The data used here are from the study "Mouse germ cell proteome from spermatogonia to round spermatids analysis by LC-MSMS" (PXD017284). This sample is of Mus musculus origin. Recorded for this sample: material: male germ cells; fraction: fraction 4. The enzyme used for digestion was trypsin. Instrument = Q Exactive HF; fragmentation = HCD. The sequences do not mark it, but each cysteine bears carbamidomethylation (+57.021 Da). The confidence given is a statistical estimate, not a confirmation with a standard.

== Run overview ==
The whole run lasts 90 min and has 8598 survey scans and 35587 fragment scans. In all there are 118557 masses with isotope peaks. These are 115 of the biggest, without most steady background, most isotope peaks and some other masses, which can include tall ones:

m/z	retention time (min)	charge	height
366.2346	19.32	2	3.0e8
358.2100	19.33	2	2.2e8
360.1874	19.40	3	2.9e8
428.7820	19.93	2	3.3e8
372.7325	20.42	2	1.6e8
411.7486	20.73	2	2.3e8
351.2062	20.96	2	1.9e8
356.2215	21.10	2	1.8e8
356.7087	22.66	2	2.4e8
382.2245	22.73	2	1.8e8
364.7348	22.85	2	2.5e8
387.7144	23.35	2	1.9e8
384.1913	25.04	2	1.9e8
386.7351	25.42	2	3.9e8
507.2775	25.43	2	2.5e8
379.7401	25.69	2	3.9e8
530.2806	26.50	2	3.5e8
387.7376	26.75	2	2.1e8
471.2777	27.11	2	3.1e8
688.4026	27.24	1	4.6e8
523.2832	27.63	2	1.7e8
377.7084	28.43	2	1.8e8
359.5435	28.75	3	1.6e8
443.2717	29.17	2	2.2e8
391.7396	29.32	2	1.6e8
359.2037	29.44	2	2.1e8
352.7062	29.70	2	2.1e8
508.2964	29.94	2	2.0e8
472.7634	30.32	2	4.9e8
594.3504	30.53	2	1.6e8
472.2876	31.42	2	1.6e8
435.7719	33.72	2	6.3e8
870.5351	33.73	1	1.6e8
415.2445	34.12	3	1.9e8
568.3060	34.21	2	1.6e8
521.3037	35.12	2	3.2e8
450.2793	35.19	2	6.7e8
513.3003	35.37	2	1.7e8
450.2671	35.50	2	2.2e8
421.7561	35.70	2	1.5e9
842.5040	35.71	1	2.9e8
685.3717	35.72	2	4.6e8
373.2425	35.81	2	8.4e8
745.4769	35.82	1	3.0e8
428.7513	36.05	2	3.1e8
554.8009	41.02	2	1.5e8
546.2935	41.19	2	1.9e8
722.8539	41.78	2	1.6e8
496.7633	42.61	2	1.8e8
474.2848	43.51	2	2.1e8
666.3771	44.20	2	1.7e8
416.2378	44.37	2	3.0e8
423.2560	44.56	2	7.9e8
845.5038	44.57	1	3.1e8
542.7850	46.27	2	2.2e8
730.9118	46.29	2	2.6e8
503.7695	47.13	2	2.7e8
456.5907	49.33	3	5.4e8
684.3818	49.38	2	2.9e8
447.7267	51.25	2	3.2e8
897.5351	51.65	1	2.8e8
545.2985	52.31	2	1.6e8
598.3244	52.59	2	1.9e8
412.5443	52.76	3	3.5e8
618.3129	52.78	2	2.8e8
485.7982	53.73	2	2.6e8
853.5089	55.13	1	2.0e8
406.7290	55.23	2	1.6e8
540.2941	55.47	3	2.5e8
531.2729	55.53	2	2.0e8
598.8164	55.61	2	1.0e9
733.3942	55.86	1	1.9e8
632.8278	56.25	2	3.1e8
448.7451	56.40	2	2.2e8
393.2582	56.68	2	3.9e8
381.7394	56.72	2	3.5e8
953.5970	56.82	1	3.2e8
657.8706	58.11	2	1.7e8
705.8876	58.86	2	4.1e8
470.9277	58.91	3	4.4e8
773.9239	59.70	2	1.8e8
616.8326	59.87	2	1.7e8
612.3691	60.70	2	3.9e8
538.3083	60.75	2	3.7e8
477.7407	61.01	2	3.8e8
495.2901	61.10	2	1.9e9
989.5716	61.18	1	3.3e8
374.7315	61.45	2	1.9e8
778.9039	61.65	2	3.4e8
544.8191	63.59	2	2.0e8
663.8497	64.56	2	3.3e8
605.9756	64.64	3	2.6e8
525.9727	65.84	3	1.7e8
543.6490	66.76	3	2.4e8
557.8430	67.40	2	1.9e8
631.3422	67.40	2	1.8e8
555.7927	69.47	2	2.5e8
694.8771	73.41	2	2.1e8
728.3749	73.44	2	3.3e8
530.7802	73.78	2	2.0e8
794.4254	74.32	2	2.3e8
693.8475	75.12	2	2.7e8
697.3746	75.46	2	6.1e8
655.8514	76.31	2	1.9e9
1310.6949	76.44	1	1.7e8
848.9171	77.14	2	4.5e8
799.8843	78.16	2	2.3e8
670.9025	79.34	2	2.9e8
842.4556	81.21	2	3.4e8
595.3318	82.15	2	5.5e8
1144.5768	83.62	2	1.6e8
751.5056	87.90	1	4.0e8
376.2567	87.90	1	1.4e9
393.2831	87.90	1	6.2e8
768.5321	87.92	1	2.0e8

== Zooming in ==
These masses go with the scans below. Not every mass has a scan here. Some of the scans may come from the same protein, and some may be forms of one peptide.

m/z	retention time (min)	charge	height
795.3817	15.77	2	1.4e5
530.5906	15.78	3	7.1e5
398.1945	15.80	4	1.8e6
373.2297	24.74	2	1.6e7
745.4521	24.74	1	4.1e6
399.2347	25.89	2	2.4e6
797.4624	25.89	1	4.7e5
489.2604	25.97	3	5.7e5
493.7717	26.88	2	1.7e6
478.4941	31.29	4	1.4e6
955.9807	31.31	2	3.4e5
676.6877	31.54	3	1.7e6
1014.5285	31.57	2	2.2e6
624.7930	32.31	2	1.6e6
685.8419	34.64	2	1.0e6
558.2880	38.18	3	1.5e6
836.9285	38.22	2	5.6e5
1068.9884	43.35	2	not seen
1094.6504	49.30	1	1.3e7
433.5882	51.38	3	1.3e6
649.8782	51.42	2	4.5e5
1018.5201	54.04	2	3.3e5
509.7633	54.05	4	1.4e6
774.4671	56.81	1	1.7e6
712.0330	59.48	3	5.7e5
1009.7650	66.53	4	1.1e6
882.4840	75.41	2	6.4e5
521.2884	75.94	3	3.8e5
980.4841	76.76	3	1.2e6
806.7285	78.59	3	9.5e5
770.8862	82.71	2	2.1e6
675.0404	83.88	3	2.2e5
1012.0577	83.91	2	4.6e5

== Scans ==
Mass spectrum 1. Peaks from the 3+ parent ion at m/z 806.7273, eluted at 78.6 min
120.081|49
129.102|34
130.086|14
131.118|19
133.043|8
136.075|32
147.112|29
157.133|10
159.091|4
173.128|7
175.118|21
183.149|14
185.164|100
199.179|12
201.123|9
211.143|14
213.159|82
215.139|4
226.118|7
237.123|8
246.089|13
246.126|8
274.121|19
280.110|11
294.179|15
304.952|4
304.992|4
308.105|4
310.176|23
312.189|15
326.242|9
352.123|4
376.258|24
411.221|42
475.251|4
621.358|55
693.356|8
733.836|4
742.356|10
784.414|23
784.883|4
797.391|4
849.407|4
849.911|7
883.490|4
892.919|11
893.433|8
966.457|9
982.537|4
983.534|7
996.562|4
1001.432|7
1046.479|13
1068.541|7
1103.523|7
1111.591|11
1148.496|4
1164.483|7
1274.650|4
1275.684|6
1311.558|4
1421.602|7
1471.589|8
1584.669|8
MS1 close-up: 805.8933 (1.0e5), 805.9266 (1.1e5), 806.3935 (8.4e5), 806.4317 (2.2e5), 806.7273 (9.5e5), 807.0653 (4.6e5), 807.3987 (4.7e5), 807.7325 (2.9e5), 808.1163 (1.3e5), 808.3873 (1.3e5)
Assigned peaks: 147.112 y1, 310.176 y2, 411.221 y3, 621.358 y5, 784.414 y6, 883.490 y7, 996.562 y8, 1111.591 y9, 1274.650 y10, 849.407 y14++, 892.919 y15++, 966.457 y16++, 1046.479 y17++, 213.159 b2, 326.242 b3, 1421.602 b12, 129.102 y1-H2O, 130.086 y1-NH3, 185.164 a2, 183.149 int(PI-CO), 211.143 int(PI), 215.139 int(IT), 246.126 int(LC-CO), 274.121 int(LC), 280.110 int(CF-CO), 294.179 int(PIT-H2O), 308.105 int(CF), 312.189 int(PIT), 475.251 int(YPIT), 120.081 imm. F, 133.043 imm. C(cam), 136.075 imm. Y, 849.911 y14++ iso1
Possible sequences:
1) VLLCFSN[Deamidated]GNHYDIVYPITYK via the M+1 peak 0.75
2) VLLCFSNGN[Deamidated]HYDIVYPITYK via the M+1 peak 0.15
Protein: OTU domain-containing protein 4 (Otud4, B2RRE7)

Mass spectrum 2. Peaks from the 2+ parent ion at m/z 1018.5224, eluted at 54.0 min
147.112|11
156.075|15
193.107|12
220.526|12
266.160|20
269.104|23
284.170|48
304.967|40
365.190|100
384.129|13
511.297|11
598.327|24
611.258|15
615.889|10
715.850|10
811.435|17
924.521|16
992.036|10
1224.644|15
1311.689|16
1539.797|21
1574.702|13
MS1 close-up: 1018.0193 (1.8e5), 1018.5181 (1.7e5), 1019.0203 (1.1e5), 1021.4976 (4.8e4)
Assigned peaks: 147.112 y1, 284.170 y2, 511.297 y4, 598.327 y5, 811.435 y7, 924.521 y8, 1311.689 y12, 1539.797 y14, 365.190 b3, 611.258 b5, 266.160 y2-H2O, 269.104 int(HM), 384.129 int(HMD)
Possible sequences:
1) VQHMDLSNSVINVSNLHK via the M+1 peak 0.99
Protein: S-phase kinase-associated protein 2 (Skp2, Q9Z0Z3)

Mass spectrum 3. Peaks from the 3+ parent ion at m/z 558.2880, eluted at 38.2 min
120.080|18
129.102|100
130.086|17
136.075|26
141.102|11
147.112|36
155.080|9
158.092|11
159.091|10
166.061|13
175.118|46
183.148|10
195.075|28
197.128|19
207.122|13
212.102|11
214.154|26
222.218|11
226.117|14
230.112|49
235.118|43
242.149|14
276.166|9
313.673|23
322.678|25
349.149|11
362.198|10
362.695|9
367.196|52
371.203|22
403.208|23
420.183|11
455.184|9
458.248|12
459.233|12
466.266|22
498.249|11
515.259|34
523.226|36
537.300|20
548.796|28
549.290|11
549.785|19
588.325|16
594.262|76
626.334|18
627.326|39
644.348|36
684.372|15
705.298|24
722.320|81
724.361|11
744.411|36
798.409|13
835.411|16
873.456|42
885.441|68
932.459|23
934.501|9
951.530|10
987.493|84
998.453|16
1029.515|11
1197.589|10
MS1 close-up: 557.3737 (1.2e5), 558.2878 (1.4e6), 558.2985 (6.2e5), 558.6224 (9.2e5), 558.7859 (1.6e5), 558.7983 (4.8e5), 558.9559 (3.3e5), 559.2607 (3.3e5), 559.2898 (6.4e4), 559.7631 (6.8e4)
Assigned peaks: 175.118 y1, 276.166 y2, 523.226 y4, 594.262 y5, 722.320 y6, 835.411 y7, 932.459 y8, 1029.515 y9, 515.259 y9++, 1197.589 y11, 242.149 b2, 644.348 b6, 322.678 b6++, 371.203 b7++, 951.530 b9, 158.092 y1-NH3, 705.298 y6-NH3, 458.248 b4-H2O, 459.233 b4-NH3, 626.334 b6-H2O, 627.326 b6-NH3, 313.673 b6-H2O++, 362.198 b7-H2O++, 362.695 b7-NH3++, 934.501 b9-NH3, 214.154 a2, 207.122 int(PH-CO), 235.118 int(PH), 403.208 int(PHPA)
Possible sequences:
1) QLPHPAPPLQASCTR 0.99
Protein: Chromatin remodeling regulator CECR2 (Cecr2, E9Q2Z1)

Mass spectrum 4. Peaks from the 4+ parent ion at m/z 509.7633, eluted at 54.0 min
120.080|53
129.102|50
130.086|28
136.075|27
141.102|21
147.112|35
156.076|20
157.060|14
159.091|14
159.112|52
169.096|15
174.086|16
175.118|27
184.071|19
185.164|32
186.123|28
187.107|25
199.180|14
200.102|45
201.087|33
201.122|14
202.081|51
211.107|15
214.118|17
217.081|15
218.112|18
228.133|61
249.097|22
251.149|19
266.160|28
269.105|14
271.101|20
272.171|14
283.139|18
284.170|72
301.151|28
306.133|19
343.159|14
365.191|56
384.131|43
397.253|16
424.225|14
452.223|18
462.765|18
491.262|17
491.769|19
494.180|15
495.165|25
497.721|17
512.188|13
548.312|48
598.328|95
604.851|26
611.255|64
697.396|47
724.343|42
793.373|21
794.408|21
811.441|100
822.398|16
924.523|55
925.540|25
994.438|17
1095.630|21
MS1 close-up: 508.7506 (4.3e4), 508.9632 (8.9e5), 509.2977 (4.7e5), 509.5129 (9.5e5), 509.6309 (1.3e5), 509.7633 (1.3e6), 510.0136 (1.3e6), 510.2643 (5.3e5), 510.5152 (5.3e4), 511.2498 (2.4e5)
Assigned peaks: 147.112 y1, 284.170 y2, 397.253 y3, 598.328 y5, 697.396 y6, 811.441 y7, 924.523 y8, 462.765 y8++, 228.133 b2, 365.191 b3, 611.255 b5, 306.133 b5++, 724.343 b6, 129.102 y1-H2O, 130.086 y1-NH3, 266.160 y2-H2O, 794.408 y7-NH3, 211.107 b2-NH3, 994.438 b9-H2O, 497.721 b9-H2O++, 159.112 int(SV-CO), 169.096 int(SV-H2O), 174.086 int(SN-CO), 184.071 int(SN-H2O), 186.123 int(NV-CO), 187.107 int(SV), 201.122 int(LS), 202.081 int(SN), 214.118 int(NV), 251.149 int(LH), 269.105 int(HM), 283.139 int(NSV-H2O), 301.151 int(NSV), 384.131 int(HMD), 452.223 int(SNLH), 512.188 int(QHMD)
Possible sequences:
1) VQHMDLSNSVINVSNLHK via the M+1 peak 0.99
Protein: S-phase kinase-associated protein 2 (Skp2, Q9Z0Z3)

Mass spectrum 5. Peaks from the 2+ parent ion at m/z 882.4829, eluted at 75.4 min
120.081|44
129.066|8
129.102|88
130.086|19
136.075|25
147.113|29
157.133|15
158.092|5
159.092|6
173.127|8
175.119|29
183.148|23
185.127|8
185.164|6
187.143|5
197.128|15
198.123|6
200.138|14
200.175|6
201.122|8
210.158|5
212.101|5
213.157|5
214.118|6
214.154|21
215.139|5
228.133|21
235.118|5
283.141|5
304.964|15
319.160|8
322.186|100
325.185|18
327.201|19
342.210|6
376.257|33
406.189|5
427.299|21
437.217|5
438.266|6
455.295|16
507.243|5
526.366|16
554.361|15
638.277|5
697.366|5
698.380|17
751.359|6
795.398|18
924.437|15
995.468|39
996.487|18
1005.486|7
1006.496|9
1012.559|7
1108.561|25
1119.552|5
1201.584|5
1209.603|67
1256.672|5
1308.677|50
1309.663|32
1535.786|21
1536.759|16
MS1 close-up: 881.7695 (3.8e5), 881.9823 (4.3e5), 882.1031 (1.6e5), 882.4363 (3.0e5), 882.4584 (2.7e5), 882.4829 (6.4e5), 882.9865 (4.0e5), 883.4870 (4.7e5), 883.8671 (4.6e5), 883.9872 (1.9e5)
Assigned peaks: 175.119 y1, 322.186 y2, 437.217 y3, 795.398 y7, 924.437 y8, 995.468 y9, 1108.561 y10, 1209.603 y11, 1308.677 y12, 1535.786 y14, 342.210 b3, 455.295 b4, 554.361 b5, 158.092 y1-NH3, 210.158 b2-H2O, 325.185 b3-NH3, 438.266 b4-NH3, 200.175 a2, 427.299 a4, 526.366 a5, 157.133 int(LA-CO), 173.127 int(VT-CO), 185.127 int(LA), 185.164 int(IV-CO), 187.143 int(TL-CO), 197.128 int(TL-H2O), 200.138 int(NI-CO), 201.122 int(VT), 213.157 int(IV), 214.118 int(VN), 215.139 int(TL), 228.133 int(NI), 327.201 int(VNI), 120.081 imm. F
Possible sequences:
1) KVNIVTLAETGSLDFR via the M+1 peak 0.99
Protein: Palmitoyltransferase ZDHHC13 (Zdhhc13, Q9CWU2)

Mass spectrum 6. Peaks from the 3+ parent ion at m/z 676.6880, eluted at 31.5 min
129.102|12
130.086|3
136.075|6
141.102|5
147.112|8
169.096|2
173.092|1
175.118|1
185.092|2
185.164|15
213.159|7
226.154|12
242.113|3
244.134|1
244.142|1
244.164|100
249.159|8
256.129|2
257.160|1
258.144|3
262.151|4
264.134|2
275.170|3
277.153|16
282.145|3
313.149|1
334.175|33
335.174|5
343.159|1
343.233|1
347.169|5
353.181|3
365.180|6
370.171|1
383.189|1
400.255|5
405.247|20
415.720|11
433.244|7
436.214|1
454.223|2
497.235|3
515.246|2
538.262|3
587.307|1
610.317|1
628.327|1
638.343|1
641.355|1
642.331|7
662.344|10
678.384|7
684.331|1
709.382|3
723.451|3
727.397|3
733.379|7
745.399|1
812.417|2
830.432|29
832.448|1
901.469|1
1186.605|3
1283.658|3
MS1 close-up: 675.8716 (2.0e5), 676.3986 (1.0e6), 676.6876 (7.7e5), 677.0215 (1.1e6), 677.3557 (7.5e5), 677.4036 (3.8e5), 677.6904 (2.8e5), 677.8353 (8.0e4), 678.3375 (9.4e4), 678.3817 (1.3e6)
Assigned peaks: 147.112 y1, 275.170 y2, 662.344 y7, 733.379 y8, 830.432 y9, 415.720 y9++, 901.469 y10, 1186.605 y13, 1283.658 y14, 642.331 y14++, 213.159 b2, 745.399 b8, 129.102 y1-H2O, 130.086 y1-NH3, 257.160 y2-H2O, 258.144 y2-NH3, 587.307 y6-H2O, 812.417 y9-H2O, 727.397 b8-H2O, 185.164 a2, 264.134 int(PPS-H2O), 282.145 int(PPS), 313.149 int(PAGS), 353.181 int(APPS), 370.171 int(PAGSG), 383.189 int(PPST)
Possible sequences:
1) LVSTATTAPPSTAPAGSGSVQK 0.90
Protein: Transcription initiation factor TFIID subunit 6 (Taf6, Q62311)

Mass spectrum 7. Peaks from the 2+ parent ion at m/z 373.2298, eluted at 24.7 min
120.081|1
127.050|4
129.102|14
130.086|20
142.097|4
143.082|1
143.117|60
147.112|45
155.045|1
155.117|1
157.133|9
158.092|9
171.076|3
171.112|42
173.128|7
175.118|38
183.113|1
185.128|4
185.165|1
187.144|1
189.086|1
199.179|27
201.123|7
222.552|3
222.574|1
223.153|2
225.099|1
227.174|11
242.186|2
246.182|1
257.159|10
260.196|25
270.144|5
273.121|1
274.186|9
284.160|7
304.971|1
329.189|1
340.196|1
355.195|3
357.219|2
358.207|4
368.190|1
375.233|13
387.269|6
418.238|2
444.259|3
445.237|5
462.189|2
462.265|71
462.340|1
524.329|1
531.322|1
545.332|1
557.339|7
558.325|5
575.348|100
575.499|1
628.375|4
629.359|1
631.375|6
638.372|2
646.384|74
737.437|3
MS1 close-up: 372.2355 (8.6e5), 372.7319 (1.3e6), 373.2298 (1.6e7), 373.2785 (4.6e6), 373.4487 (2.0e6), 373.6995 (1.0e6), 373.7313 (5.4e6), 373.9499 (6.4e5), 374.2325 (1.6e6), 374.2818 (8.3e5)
Assigned peaks: 175.118 y1, 274.186 y2, 375.233 y3, 462.265 y4, 575.348 y5, 646.384 y6, 171.112 b2, 158.092 y1-NH3, 257.159 y2-NH3, 357.219 y3-H2O, 358.207 y3-NH3, 444.259 y4-H2O, 445.237 y4-NH3, 557.339 y5-H2O, 558.325 y5-NH3, 628.375 y6-H2O, 629.359 y6-NH3, 143.117 a2, 157.133 int(AL-CO), 171.076 int(ST-H2O), 173.128 int(LS-CO), 183.113 int(LS-H2O), 185.128 int(AL), 189.086 int(ST), 201.123 int(LS)
Possible sequences:
1) VALSTVR 0.99
Protein: Ribonuclease P protein subunit p40 (Rpp40, Q8R1F9)

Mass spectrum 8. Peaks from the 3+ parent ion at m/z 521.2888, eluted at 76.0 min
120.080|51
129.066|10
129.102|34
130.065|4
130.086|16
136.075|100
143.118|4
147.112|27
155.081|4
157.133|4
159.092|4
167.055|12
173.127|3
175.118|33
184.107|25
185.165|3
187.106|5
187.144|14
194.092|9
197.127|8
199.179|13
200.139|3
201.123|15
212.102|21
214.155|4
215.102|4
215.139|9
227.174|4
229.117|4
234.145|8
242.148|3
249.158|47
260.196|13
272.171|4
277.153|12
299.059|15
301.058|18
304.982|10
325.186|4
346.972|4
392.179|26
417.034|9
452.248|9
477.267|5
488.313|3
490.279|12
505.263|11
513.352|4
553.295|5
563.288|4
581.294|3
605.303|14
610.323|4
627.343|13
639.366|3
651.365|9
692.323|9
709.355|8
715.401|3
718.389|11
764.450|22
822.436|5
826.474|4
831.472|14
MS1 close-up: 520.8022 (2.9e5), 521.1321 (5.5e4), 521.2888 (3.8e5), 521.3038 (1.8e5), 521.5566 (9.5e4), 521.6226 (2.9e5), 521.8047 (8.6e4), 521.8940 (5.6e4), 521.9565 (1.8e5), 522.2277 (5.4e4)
Assigned peaks: 147.112 y1, 234.145 y2, 452.248 y4, 581.294 y5, 709.355 y6, 822.436 y7, 627.343 b5, 129.102 y1-H2O, 130.086 y1-NH3, 563.288 y5-H2O, 692.323 y6-NH3, 610.323 b5-NH3, 120.080 imm. F
Possible sequences:
1) KELQQLLQEAFSK 0.99
Protein: Meiosis regulator and mRNA stability factor 1 (Marf1, Q8BJ34)

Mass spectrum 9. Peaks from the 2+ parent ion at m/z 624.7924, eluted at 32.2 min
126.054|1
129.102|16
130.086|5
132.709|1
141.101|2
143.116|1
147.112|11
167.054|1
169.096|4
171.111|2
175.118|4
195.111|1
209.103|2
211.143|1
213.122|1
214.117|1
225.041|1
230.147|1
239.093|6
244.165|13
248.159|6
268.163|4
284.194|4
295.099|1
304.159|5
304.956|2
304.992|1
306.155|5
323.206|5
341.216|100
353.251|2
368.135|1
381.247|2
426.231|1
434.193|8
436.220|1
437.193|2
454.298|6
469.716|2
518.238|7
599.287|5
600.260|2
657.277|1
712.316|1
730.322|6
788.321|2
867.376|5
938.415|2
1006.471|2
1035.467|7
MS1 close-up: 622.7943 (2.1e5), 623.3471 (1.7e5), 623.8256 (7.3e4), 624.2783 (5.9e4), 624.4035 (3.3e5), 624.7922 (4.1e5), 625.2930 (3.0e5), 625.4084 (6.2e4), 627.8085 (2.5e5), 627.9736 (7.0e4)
Assigned peaks: 147.112 y1, 248.159 y2, 436.220 y4, 599.287 y5, 730.322 y6, 867.376 y7, 434.193 y7++, 938.415 y8, 469.716 y8++, 1035.467 y9, 518.238 y9++, 214.117 b3, 129.102 y1-H2O, 130.086 y1-NH3, 230.147 y2-H2O, 712.316 y6-H2O, 268.163 int(VPA), 306.155 int(PAH), 437.193 int(PAHM), 600.260 int(PAHMY), 657.277 int(PAHMYG)
Possible sequences:
1) GGVPAHMYGMTK 0.99
Protein: Protein ecdysoneless homolog (Ecd, Q9CS74)

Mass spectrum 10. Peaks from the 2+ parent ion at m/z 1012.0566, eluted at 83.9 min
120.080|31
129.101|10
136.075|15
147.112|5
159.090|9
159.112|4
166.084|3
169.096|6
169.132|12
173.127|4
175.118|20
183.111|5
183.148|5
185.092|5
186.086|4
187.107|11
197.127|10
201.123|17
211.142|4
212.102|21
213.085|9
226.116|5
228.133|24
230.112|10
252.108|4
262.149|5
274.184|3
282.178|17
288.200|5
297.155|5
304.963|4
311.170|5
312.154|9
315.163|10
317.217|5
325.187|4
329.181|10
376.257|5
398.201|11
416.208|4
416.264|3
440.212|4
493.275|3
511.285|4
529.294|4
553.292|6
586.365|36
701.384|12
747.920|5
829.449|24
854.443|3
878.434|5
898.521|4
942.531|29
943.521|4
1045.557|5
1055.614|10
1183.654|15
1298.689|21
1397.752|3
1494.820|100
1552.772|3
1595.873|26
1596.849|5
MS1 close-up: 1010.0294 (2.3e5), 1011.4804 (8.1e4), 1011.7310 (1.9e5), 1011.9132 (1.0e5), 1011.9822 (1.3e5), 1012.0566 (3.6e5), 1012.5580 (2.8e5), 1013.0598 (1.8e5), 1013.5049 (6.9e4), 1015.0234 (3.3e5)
Assigned peaks: 175.118 y1, 288.200 y2, 416.264 y3, 586.365 y5, 701.384 y6, 829.449 y7, 942.531 y8, 1055.614 y9, 1183.654 y10, 1298.689 y11, 1397.752 y12, 1494.820 y13, 747.920 y13++, 1595.873 y14, 201.123 b2, 529.294 b5, 183.111 b2-H2O, 282.178 b3-H2O, 511.285 b5-H2O, 173.127 a2, 159.112 int(SV-CO), 169.096 int(SV-H2O), 169.132 int(PV-CO), 187.107 int(SV), 197.127 int(PV), 212.102 int(QT-H2O), 228.133 int(VQ), 230.112 int(QT), 297.155 int(SVQ-H2O), 311.170 int(VQT-H2O), 312.154 int(PVD), 315.163 int(SVQ), 329.181 int(VQT), 416.208 int(SVQT), 440.212 int(PVDQ), 553.292 int(PVDQL)
Possible sequences:
1) ISVQTPVDQLLQDGLQLR 0.98
Protein: Myotubularin-related protein 5 (Sbf1, Q6ZPE2)

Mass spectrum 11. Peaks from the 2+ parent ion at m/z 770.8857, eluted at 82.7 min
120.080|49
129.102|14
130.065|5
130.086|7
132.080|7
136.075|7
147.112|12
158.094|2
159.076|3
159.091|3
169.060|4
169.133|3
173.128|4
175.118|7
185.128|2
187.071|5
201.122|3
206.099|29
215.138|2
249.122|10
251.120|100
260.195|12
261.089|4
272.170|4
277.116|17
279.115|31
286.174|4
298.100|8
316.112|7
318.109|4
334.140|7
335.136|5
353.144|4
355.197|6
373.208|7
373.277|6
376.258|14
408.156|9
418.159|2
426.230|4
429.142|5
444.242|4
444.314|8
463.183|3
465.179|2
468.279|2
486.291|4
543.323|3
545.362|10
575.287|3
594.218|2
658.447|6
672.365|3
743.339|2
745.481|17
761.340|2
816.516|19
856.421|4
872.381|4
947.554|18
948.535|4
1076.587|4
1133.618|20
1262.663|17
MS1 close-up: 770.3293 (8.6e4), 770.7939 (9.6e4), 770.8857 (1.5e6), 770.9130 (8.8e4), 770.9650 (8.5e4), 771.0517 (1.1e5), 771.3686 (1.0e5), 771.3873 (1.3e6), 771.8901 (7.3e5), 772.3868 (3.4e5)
Assigned peaks: 147.112 y1, 260.195 y2, 373.277 y3, 444.314 y4, 545.362 y5, 658.447 y6, 745.481 y7, 816.516 y8, 947.554 y9, 1076.587 y10, 1133.618 y11, 1262.663 y12, 279.115 b2, 408.156 b3, 465.179 b4, 594.218 b5, 129.102 y1-H2O, 130.086 y1-NH3, 251.120 a2, 159.076 int(AS), 169.060 int(EG-H2O), 173.128 int(SL-CO), 185.128 int(AI), 187.071 int(EG), 201.122 int(SL), 215.138 int(LT), 249.122 int(FE-CO), 261.089 int(EM), 277.116 int(FE), 286.174 int(LTA), 298.100 int(EGE-H2O), 316.112 int(EGE), 318.109 int(GEM), 334.140 int(FEG), 373.208 int(ASLT), 463.183 int(FEGE), 120.080 imm. F
Possible sequences:
1) MFEGEMASLTAILK 0.99
Protein: Ketosamine-3-kinase (Fn3krp, Q8K274)

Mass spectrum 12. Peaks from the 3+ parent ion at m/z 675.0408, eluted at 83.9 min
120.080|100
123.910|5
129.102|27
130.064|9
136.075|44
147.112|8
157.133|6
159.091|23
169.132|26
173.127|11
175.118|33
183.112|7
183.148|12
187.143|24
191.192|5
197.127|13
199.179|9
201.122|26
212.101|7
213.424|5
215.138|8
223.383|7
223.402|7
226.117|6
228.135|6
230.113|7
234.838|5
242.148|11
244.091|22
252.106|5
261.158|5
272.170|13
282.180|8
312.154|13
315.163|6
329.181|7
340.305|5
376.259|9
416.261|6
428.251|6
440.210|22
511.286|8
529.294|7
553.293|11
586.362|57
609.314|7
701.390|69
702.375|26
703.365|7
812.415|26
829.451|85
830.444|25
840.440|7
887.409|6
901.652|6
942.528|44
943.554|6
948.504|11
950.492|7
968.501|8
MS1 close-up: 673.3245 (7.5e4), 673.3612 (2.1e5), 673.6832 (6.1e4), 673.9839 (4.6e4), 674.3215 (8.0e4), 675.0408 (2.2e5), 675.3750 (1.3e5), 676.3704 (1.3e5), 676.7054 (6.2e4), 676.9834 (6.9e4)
The same neutral mass as scan 10, in a different charge state and at about the same time. The peaks in common include scan 10's b2, b5, y1, y3, y5, y6, y7 and y8.
Assigned peaks: 175.118 y1, 416.261 y3, 586.362 y5, 701.390 y6, 829.451 y7, 942.528 y8, 201.122 b2, 428.251 b4, 529.294 b5, 840.440 b8, 968.501 b9, 812.415 y7-NH3, 183.112 b2-H2O, 282.180 b3-H2O, 511.286 b5-H2O, 609.314 b6-NH3, 950.492 b9-H2O, 173.127 a2, 169.132 int(PV-CO), 197.127 int(PV), 212.101 int(QT-H2O), 228.135 int(VQ), 230.113 int(QT), 242.148 int(QL), 244.091 int(DQ), 312.154 int(PVD), 315.163 int(SVQ), 329.181 int(VQT), 440.210 int(PVDQ), 553.293 int(PVDQL)
Possible sequences:
1) ISVQTPVDQLLQDGLQLR 0.99
Protein: Myotubularin-related protein 5 (Sbf1, Q6ZPE2)

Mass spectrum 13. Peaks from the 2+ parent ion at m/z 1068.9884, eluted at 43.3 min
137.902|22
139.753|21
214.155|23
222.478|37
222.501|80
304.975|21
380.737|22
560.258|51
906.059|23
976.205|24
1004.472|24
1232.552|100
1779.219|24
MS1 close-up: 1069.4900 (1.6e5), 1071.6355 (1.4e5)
Assigned peaks: nothing assigned
Possible sequences: unknown

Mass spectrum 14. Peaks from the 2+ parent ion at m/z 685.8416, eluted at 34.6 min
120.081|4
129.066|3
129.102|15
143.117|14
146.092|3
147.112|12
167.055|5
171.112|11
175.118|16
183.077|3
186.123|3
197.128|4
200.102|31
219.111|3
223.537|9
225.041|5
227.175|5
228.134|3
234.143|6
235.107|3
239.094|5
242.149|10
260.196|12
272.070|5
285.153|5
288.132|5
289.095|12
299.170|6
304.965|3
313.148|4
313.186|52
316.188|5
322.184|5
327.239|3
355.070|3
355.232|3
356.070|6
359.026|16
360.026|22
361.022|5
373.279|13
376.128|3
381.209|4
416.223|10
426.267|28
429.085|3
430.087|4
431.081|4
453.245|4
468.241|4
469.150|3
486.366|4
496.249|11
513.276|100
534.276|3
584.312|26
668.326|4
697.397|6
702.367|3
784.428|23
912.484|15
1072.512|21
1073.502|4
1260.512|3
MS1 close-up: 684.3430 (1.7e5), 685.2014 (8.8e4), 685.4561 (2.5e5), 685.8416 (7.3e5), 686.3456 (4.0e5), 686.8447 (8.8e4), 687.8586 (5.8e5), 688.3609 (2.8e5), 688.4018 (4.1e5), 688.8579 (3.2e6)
Assigned peaks: 175.118 y1, 416.223 y4, 513.276 y5, 584.312 y6, 697.397 y7, 784.428 y8, 912.484 y9, 1072.512 y10, 171.112 b2, 299.170 b3, 496.249 y5-NH3, 143.117 a2, 376.128 int(CQS)
Possible sequences:
1) GLQCQSLAPPSGR 0.99
Protein: Putative ribosome-binding factor A, mitochondrial (Rbfa, Q6P3B9)

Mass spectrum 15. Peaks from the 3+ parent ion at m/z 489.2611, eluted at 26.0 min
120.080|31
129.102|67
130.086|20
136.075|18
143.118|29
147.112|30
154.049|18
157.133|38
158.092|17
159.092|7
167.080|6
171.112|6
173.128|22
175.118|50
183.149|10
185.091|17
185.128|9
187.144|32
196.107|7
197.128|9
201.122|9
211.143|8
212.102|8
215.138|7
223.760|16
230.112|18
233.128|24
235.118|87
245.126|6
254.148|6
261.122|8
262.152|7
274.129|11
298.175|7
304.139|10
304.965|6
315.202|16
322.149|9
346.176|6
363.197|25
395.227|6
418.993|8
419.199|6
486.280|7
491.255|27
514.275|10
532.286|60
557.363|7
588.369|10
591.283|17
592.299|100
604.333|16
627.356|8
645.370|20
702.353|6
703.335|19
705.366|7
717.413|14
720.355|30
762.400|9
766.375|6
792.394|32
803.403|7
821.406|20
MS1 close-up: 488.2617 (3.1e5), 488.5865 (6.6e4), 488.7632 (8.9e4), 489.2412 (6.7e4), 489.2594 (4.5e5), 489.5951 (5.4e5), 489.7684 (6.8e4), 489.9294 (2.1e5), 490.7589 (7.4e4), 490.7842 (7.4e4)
Assigned peaks: 175.118 y1, 262.152 y2, 363.197 y3, 491.255 y4, 592.299 y5, 720.355 y6, 821.406 y7, 235.118 b2, 322.149 b3, 419.199 b4, 532.286 b5, 645.370 b6, 158.092 y1-NH3, 245.126 y2-NH3, 702.353 y6-H2O, 703.335 y6-NH3, 803.403 y7-H2O, 304.139 b3-H2O, 514.275 b5-H2O, 627.356 b6-H2O, 167.080 int(PS-H2O), 183.149 int(PL-CO), 185.091 int(PS), 187.144 int(LT-CO), 197.128 int(LT-H2O), 211.143 int(PL), 212.102 int(TQ-H2O), 215.138 int(LT), 230.112 int(TQ), 298.175 int(SPL), 395.227 int(PSPL)
Possible sequences:
1) HPSPLLTQTQTSR 0.99
Protein: Centriolar coiled-coil protein of 110 kDa (Ccp110, Q7TSH4)

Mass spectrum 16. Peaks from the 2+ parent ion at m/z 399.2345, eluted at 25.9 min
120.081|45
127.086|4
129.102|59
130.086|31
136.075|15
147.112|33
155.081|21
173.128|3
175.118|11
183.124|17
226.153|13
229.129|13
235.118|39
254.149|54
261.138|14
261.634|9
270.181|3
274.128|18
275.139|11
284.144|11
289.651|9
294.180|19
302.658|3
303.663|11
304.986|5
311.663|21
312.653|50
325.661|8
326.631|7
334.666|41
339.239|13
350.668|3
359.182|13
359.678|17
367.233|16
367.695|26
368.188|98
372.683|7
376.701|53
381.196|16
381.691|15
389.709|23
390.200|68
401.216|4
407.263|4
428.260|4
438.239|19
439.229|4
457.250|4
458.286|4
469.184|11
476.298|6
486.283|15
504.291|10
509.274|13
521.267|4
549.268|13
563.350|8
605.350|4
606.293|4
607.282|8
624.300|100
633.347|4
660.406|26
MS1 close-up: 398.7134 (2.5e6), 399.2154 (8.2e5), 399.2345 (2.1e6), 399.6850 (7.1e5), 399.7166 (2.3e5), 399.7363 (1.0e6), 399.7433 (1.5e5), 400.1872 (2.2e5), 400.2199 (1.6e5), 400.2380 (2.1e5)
Assigned peaks: 147.112 y1, 294.180 y2, 407.263 y3, 563.350 y5, 660.406 y6, 235.118 b2, 504.291 b5, 129.102 y1-H2O, 130.086 y1-NH3, 274.128 b3-H2O, 486.283 b5-H2O, 633.347 b6-H2O, 476.298 a5, 254.149 int(PGV), 270.181 int(GVI), 367.233 int(PGVI), 120.081 imm. F
Possible sequences:
1) HPGVIFK 0.99
Protein: Zinc finger FYVE domain-containing protein 1 (Zfyve1, Q810J8)

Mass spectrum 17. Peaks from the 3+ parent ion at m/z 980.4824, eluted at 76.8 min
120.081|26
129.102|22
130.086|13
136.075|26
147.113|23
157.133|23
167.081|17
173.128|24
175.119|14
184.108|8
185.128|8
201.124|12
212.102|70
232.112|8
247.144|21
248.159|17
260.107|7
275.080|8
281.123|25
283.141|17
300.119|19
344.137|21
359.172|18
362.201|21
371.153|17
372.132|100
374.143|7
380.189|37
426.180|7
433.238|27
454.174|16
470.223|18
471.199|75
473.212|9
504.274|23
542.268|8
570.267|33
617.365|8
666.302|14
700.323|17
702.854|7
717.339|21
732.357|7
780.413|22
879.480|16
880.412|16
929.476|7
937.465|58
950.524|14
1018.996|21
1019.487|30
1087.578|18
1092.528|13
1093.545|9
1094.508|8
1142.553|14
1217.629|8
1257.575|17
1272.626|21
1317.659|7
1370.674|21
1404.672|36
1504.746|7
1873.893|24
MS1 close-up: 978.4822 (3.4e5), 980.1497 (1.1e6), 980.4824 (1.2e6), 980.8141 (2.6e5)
Assigned peaks: 147.113 y1, 248.159 y2, 362.201 y3, 433.238 y4, 504.274 y5, 617.365 y6, 780.413 y7, 879.480 y8, 950.524 y9, 1087.578 y10, 1317.659 y12, 702.854 y13++, 1873.893 y18, 937.465 y18++, 1018.996 y19++, 1092.528 y20++, 185.128 b2, 129.102 y1-H2O, 130.086 y1-NH3, 880.412 y17-NH3++, 157.133 a2, 300.119 int(PSD), 359.172 int(CVV), 371.153 int(PSDA), 372.132 int(PNC), 470.223 int(PSDAV), 471.199 int(PNCV), 473.212 int(NCVV), 570.267 int(PNCVV), 717.339 int(PNCVVF), 120.081 imm. F, 136.075 imm. Y
Possible sequences:
1) AIPNCVVFYPSDAVSTEHAVYLAANTK via the M+2 peak 0.98
Protein: Transketolase-like protein 1 (Tktl1, Q99MX0)

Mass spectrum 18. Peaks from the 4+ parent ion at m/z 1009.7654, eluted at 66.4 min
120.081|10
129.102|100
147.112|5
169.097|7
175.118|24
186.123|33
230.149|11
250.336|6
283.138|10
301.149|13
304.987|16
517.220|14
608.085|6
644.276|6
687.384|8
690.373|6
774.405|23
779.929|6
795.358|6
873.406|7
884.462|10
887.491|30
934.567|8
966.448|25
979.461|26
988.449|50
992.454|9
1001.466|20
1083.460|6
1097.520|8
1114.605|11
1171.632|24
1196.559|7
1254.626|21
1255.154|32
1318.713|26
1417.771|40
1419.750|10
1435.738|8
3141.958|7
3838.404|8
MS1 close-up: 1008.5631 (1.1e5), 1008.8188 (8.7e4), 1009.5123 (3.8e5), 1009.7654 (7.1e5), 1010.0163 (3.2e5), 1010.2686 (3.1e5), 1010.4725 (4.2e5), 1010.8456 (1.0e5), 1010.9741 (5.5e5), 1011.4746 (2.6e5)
Assigned peaks: 175.118 y1, 687.384 y6, 774.405 y7, 887.491 y8, 1114.605 y10, 1171.632 y11, 1318.713 y12, 1417.771 y13, 1419.750 y26++, 186.123 b2, 301.149 b3, 517.220 b5, 1083.460 b10, 1196.559 b11, 169.097 b2-NH3, 283.138 b3-H2O, 230.149 int(TK), 120.081 imm. F
Possible sequences:
1) GKDTN[Deamidated]GSQFFITTKPTPHLDGHHVVFGQVISGQEVVR via the M+2 peak 0.90
Protein: Peptidyl-prolyl cis-trans isomerase G (Ppig, A2AR02)

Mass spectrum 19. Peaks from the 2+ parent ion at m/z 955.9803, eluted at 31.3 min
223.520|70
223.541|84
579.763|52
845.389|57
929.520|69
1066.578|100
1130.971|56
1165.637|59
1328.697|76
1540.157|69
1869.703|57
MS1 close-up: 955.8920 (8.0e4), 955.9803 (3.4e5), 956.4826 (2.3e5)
Assigned peaks: 929.520 y9, 1066.578 y10, 1165.637 y11, 1328.697 y12, 845.389 b7
Possible sequences:
1) KMEGHYVHAGNILGTQR 0.90
Protein: Large ribosomal subunit protein bL27m (Mrpl27, Q99N92)

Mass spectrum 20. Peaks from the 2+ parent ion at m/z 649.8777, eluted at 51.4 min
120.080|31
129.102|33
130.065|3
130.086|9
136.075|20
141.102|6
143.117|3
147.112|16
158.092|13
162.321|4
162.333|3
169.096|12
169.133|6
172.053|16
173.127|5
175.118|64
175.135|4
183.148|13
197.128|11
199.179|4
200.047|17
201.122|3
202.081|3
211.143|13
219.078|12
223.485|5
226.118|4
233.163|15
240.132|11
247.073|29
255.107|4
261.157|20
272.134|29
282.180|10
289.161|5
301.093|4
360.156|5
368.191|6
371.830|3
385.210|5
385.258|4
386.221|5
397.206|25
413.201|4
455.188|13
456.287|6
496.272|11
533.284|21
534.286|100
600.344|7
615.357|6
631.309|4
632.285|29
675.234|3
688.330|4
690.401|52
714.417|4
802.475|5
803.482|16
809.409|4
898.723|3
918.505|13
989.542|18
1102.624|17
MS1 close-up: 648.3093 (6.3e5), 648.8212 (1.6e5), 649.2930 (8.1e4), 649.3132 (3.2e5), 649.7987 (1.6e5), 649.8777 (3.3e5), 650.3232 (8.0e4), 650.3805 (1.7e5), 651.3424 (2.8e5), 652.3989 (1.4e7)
Assigned peaks: 175.118 y1, 385.258 y3, 456.287 y4, 690.401 y6, 803.482 y7, 918.505 y8, 989.542 y9, 1102.624 y10, 600.344 y11++, 197.128 b2, 496.272 b5, 158.092 y1-NH3, 169.133 a2, 282.180 int(PLA), 397.206 int(PLAD)
Possible sequences:
1) VPLADIPHAPIR 0.99
Protein: Dual specificity protein phosphatase 14 (Dusp14, Q9JLY7)

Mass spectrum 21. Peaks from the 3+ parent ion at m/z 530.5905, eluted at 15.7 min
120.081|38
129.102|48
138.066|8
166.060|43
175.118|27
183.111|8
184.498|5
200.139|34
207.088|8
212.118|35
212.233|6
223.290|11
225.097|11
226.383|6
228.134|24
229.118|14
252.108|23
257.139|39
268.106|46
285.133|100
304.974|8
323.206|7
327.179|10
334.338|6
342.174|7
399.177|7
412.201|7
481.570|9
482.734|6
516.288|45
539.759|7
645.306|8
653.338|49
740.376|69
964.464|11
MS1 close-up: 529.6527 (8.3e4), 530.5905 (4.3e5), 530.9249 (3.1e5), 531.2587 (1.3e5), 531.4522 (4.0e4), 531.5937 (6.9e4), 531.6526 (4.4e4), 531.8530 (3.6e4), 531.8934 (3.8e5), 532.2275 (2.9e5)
Assigned peaks: 175.118 y1, 516.288 y4, 653.338 y5, 327.179 y5++, 740.376 y6, 964.464 y8, 482.734 y8++, 539.759 y9++, 481.570 y12+++, 285.133 b2, 399.177 b3, 257.139 a2, 200.139 int(NL-CO), 207.088 int(SH-H2O), 225.097 int(SH), 228.134 int(NL), 252.108 int(HN), 342.174 int(NLN), 120.081 imm. F
Possible sequences:
1) FHNLNSHSHNNLR 0.99
Protein: Opioid growth factor receptor (Ogfr, Q99PG2)

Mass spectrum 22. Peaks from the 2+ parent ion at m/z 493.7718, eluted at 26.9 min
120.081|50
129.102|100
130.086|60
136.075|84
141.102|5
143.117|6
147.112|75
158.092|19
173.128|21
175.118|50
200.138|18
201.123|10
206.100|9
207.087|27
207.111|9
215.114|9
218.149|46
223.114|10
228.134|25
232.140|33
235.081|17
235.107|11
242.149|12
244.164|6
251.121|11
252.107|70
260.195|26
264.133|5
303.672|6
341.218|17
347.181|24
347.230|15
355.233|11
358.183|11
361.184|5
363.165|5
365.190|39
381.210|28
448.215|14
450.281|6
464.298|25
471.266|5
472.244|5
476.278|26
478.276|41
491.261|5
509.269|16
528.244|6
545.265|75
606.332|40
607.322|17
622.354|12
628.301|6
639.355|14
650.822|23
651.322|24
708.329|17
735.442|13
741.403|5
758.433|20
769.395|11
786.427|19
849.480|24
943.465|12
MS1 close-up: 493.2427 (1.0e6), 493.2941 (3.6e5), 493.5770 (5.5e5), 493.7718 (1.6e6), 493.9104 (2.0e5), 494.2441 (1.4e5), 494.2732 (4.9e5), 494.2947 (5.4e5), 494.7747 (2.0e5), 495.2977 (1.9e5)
Assigned peaks: 147.112 y1, 218.149 y2, 381.210 y3, 509.269 y4, 622.354 y5, 735.442 y6, 849.480 y7, 252.107 b2, 365.190 b3, 478.276 b4, 606.332 b5, 303.672 b5++, 769.395 b6, 129.102 y1-H2O, 130.086 y1-NH3, 200.138 y2-H2O, 201.123 y2-NH3, 491.261 y4-H2O, 235.081 b2-NH3, 347.181 b3-H2O, 450.281 a4, 741.403 a6, 207.111 int(YA-CO), 228.134 int(NL), 235.107 int(YA), 242.149 int(IQ), 341.218 int(NLI), 355.233 int(LIQ), 363.165 int(QYA), 136.075 imm. Y
Possible sequences:
1) HNLIQYAK 0.99
Protein: Uncharacterized protein C3orf38 homolog (Q3TTL0)
Apparently also in the isolation window: LSNRPAFM[Oxidation]PSEGR/3 at m/z 493.24, with 175.118 y1, 232.140 y2, 361.184 y3, 448.215 y4, 471.266 b4, 545.265 y5, 639.355 b6, 786.427 b7

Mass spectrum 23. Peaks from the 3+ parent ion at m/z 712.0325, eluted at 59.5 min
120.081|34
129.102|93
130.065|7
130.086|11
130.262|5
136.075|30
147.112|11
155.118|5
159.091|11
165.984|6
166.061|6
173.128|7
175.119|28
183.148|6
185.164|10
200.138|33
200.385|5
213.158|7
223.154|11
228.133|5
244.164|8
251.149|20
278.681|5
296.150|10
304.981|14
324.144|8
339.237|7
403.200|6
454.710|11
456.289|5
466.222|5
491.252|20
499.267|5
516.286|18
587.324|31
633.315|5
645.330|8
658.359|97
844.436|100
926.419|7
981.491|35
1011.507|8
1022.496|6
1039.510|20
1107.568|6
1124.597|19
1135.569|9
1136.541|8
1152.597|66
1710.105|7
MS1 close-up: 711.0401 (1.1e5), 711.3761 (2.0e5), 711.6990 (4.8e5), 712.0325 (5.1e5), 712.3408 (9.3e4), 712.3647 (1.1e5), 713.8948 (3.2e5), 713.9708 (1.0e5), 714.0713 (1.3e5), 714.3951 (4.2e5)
Assigned peaks: 175.119 y1, 403.200 y3, 516.286 y4, 587.324 y5, 658.359 y6, 844.436 y7, 981.491 y8, 491.252 y8++, 926.419 b8, 1039.510 b9, 1152.597 b10, 645.330 b11++, 499.267 y4-NH3, 454.710 b8-H2O++, 1022.496 b9-NH3, 1135.569 b10-NH3, 1124.597 a10, 200.138 int(IN-CO), 223.154 int(LH-CO), 228.133 int(IN), 251.149 int(LH), 296.150 int(HW-CO), 324.144 int(HW), 159.091 imm. W
Possible sequences:
1) QPDRENVSLLHWAAINNR via the M+1 peak 0.99
Protein: Palmitoyltransferase ZDHHC13 (Zdhhc13, Q9CWU2)

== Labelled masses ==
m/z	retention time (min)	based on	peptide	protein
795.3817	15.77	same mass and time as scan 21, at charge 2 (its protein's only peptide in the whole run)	FHNLNSHSHNNLR	Ogfr (rests on one peptide)
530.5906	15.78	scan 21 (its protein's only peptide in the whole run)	FHNLNSHSHNNLR	Ogfr (rests on one peptide)
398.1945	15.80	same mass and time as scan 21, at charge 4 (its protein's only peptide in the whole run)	FHNLNSHSHNNLR	Ogfr (rests on one peptide)
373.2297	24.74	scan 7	VALSTVR	Rpp40
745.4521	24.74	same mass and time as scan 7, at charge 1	VALSTVR	Rpp40
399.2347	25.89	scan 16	HPGVIFK	Zfyve1
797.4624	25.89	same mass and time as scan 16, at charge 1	HPGVIFK	Zfyve1
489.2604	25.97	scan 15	HPSPLLTQTQTSR	Ccp110
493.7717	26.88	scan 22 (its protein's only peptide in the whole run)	HNLIQYAK	Uncharacterized protein C3orf38 homolog (Q3TTL0) (rests on one peptide)
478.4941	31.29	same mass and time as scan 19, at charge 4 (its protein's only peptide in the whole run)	KMEGHYVHAGNILGTQR	Mrpl27 (rests on one peptide)
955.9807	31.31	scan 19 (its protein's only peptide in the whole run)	KMEGHYVHAGNILGTQR	Mrpl27 (rests on one peptide)
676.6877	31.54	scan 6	LVSTATTAPPSTAPAGSGSVQK	Taf6
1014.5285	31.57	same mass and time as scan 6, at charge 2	LVSTATTAPPSTAPAGSGSVQK	Taf6
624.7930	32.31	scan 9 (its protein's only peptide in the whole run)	GGVPAHMYGMTK	Ecd (rests on one peptide)
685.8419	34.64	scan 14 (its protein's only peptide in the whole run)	GLQCQSLAPPSGR	Rbfa (rests on one peptide)
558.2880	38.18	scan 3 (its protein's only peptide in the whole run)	QLPHPAPPLQASCTR	Cecr2 (rests on one peptide)
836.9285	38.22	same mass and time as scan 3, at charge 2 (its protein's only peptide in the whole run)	QLPHPAPPLQASCTR	Cecr2 (rests on one peptide)
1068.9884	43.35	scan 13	no label	-
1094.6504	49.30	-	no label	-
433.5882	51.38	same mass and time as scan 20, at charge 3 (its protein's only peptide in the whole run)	VPLADIPHAPIR	Dusp14 (rests on one peptide)
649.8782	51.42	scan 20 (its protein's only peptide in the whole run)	VPLADIPHAPIR	Dusp14 (rests on one peptide)
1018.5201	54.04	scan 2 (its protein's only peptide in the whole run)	VQHMDLSNSVINVSNLHK via the M+1 peak	Skp2 (rests on one peptide)
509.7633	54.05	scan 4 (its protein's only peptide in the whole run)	VQHMDLSNSVINVSNLHK via the M+1 peak	Skp2 (rests on one peptide)
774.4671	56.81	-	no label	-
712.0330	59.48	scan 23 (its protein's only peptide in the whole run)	QPDRENVSLLHWAAINNR via the M+1 peak	Zdhhc13 (rests on one peptide)
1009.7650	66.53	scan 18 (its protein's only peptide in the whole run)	GKDTN[Deamidated]GSQFFITTKPTPHLDGHHVVFGQVISGQEVVR via the M+2 peak	Ppig (rests on one peptide)
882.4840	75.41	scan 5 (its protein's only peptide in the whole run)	KVNIVTLAETGSLDFR via the M+1 peak	Zdhhc13 (rests on one peptide)
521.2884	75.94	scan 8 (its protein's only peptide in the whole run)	KELQQLLQEAFSK	Marf1 (rests on one peptide)
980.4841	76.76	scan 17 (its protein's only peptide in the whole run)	AIPNCVVFYPSDAVSTEHAVYLAANTK via the M+2 peak	Tktl1 (rests on one peptide)
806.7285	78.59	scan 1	VLLCFSN[Deamidated]GNHYDIVYPITYK via the M+1 peak (uncertain)	Otud4
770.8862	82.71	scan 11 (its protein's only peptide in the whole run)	MFEGEMASLTAILK	Fn3krp (rests on one peptide)
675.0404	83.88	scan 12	ISVQTPVDQLLQDGLQLR	Sbf1
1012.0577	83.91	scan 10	ISVQTPVDQLLQDGLQLR	Sbf1

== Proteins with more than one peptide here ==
- Scans 5 and 23: 2 peptides of Palmitoyltransferase ZDHHC13 (Zdhhc13, Q9CWU2). These scans cover residues 77-94 and 410-425 of its 622 residues.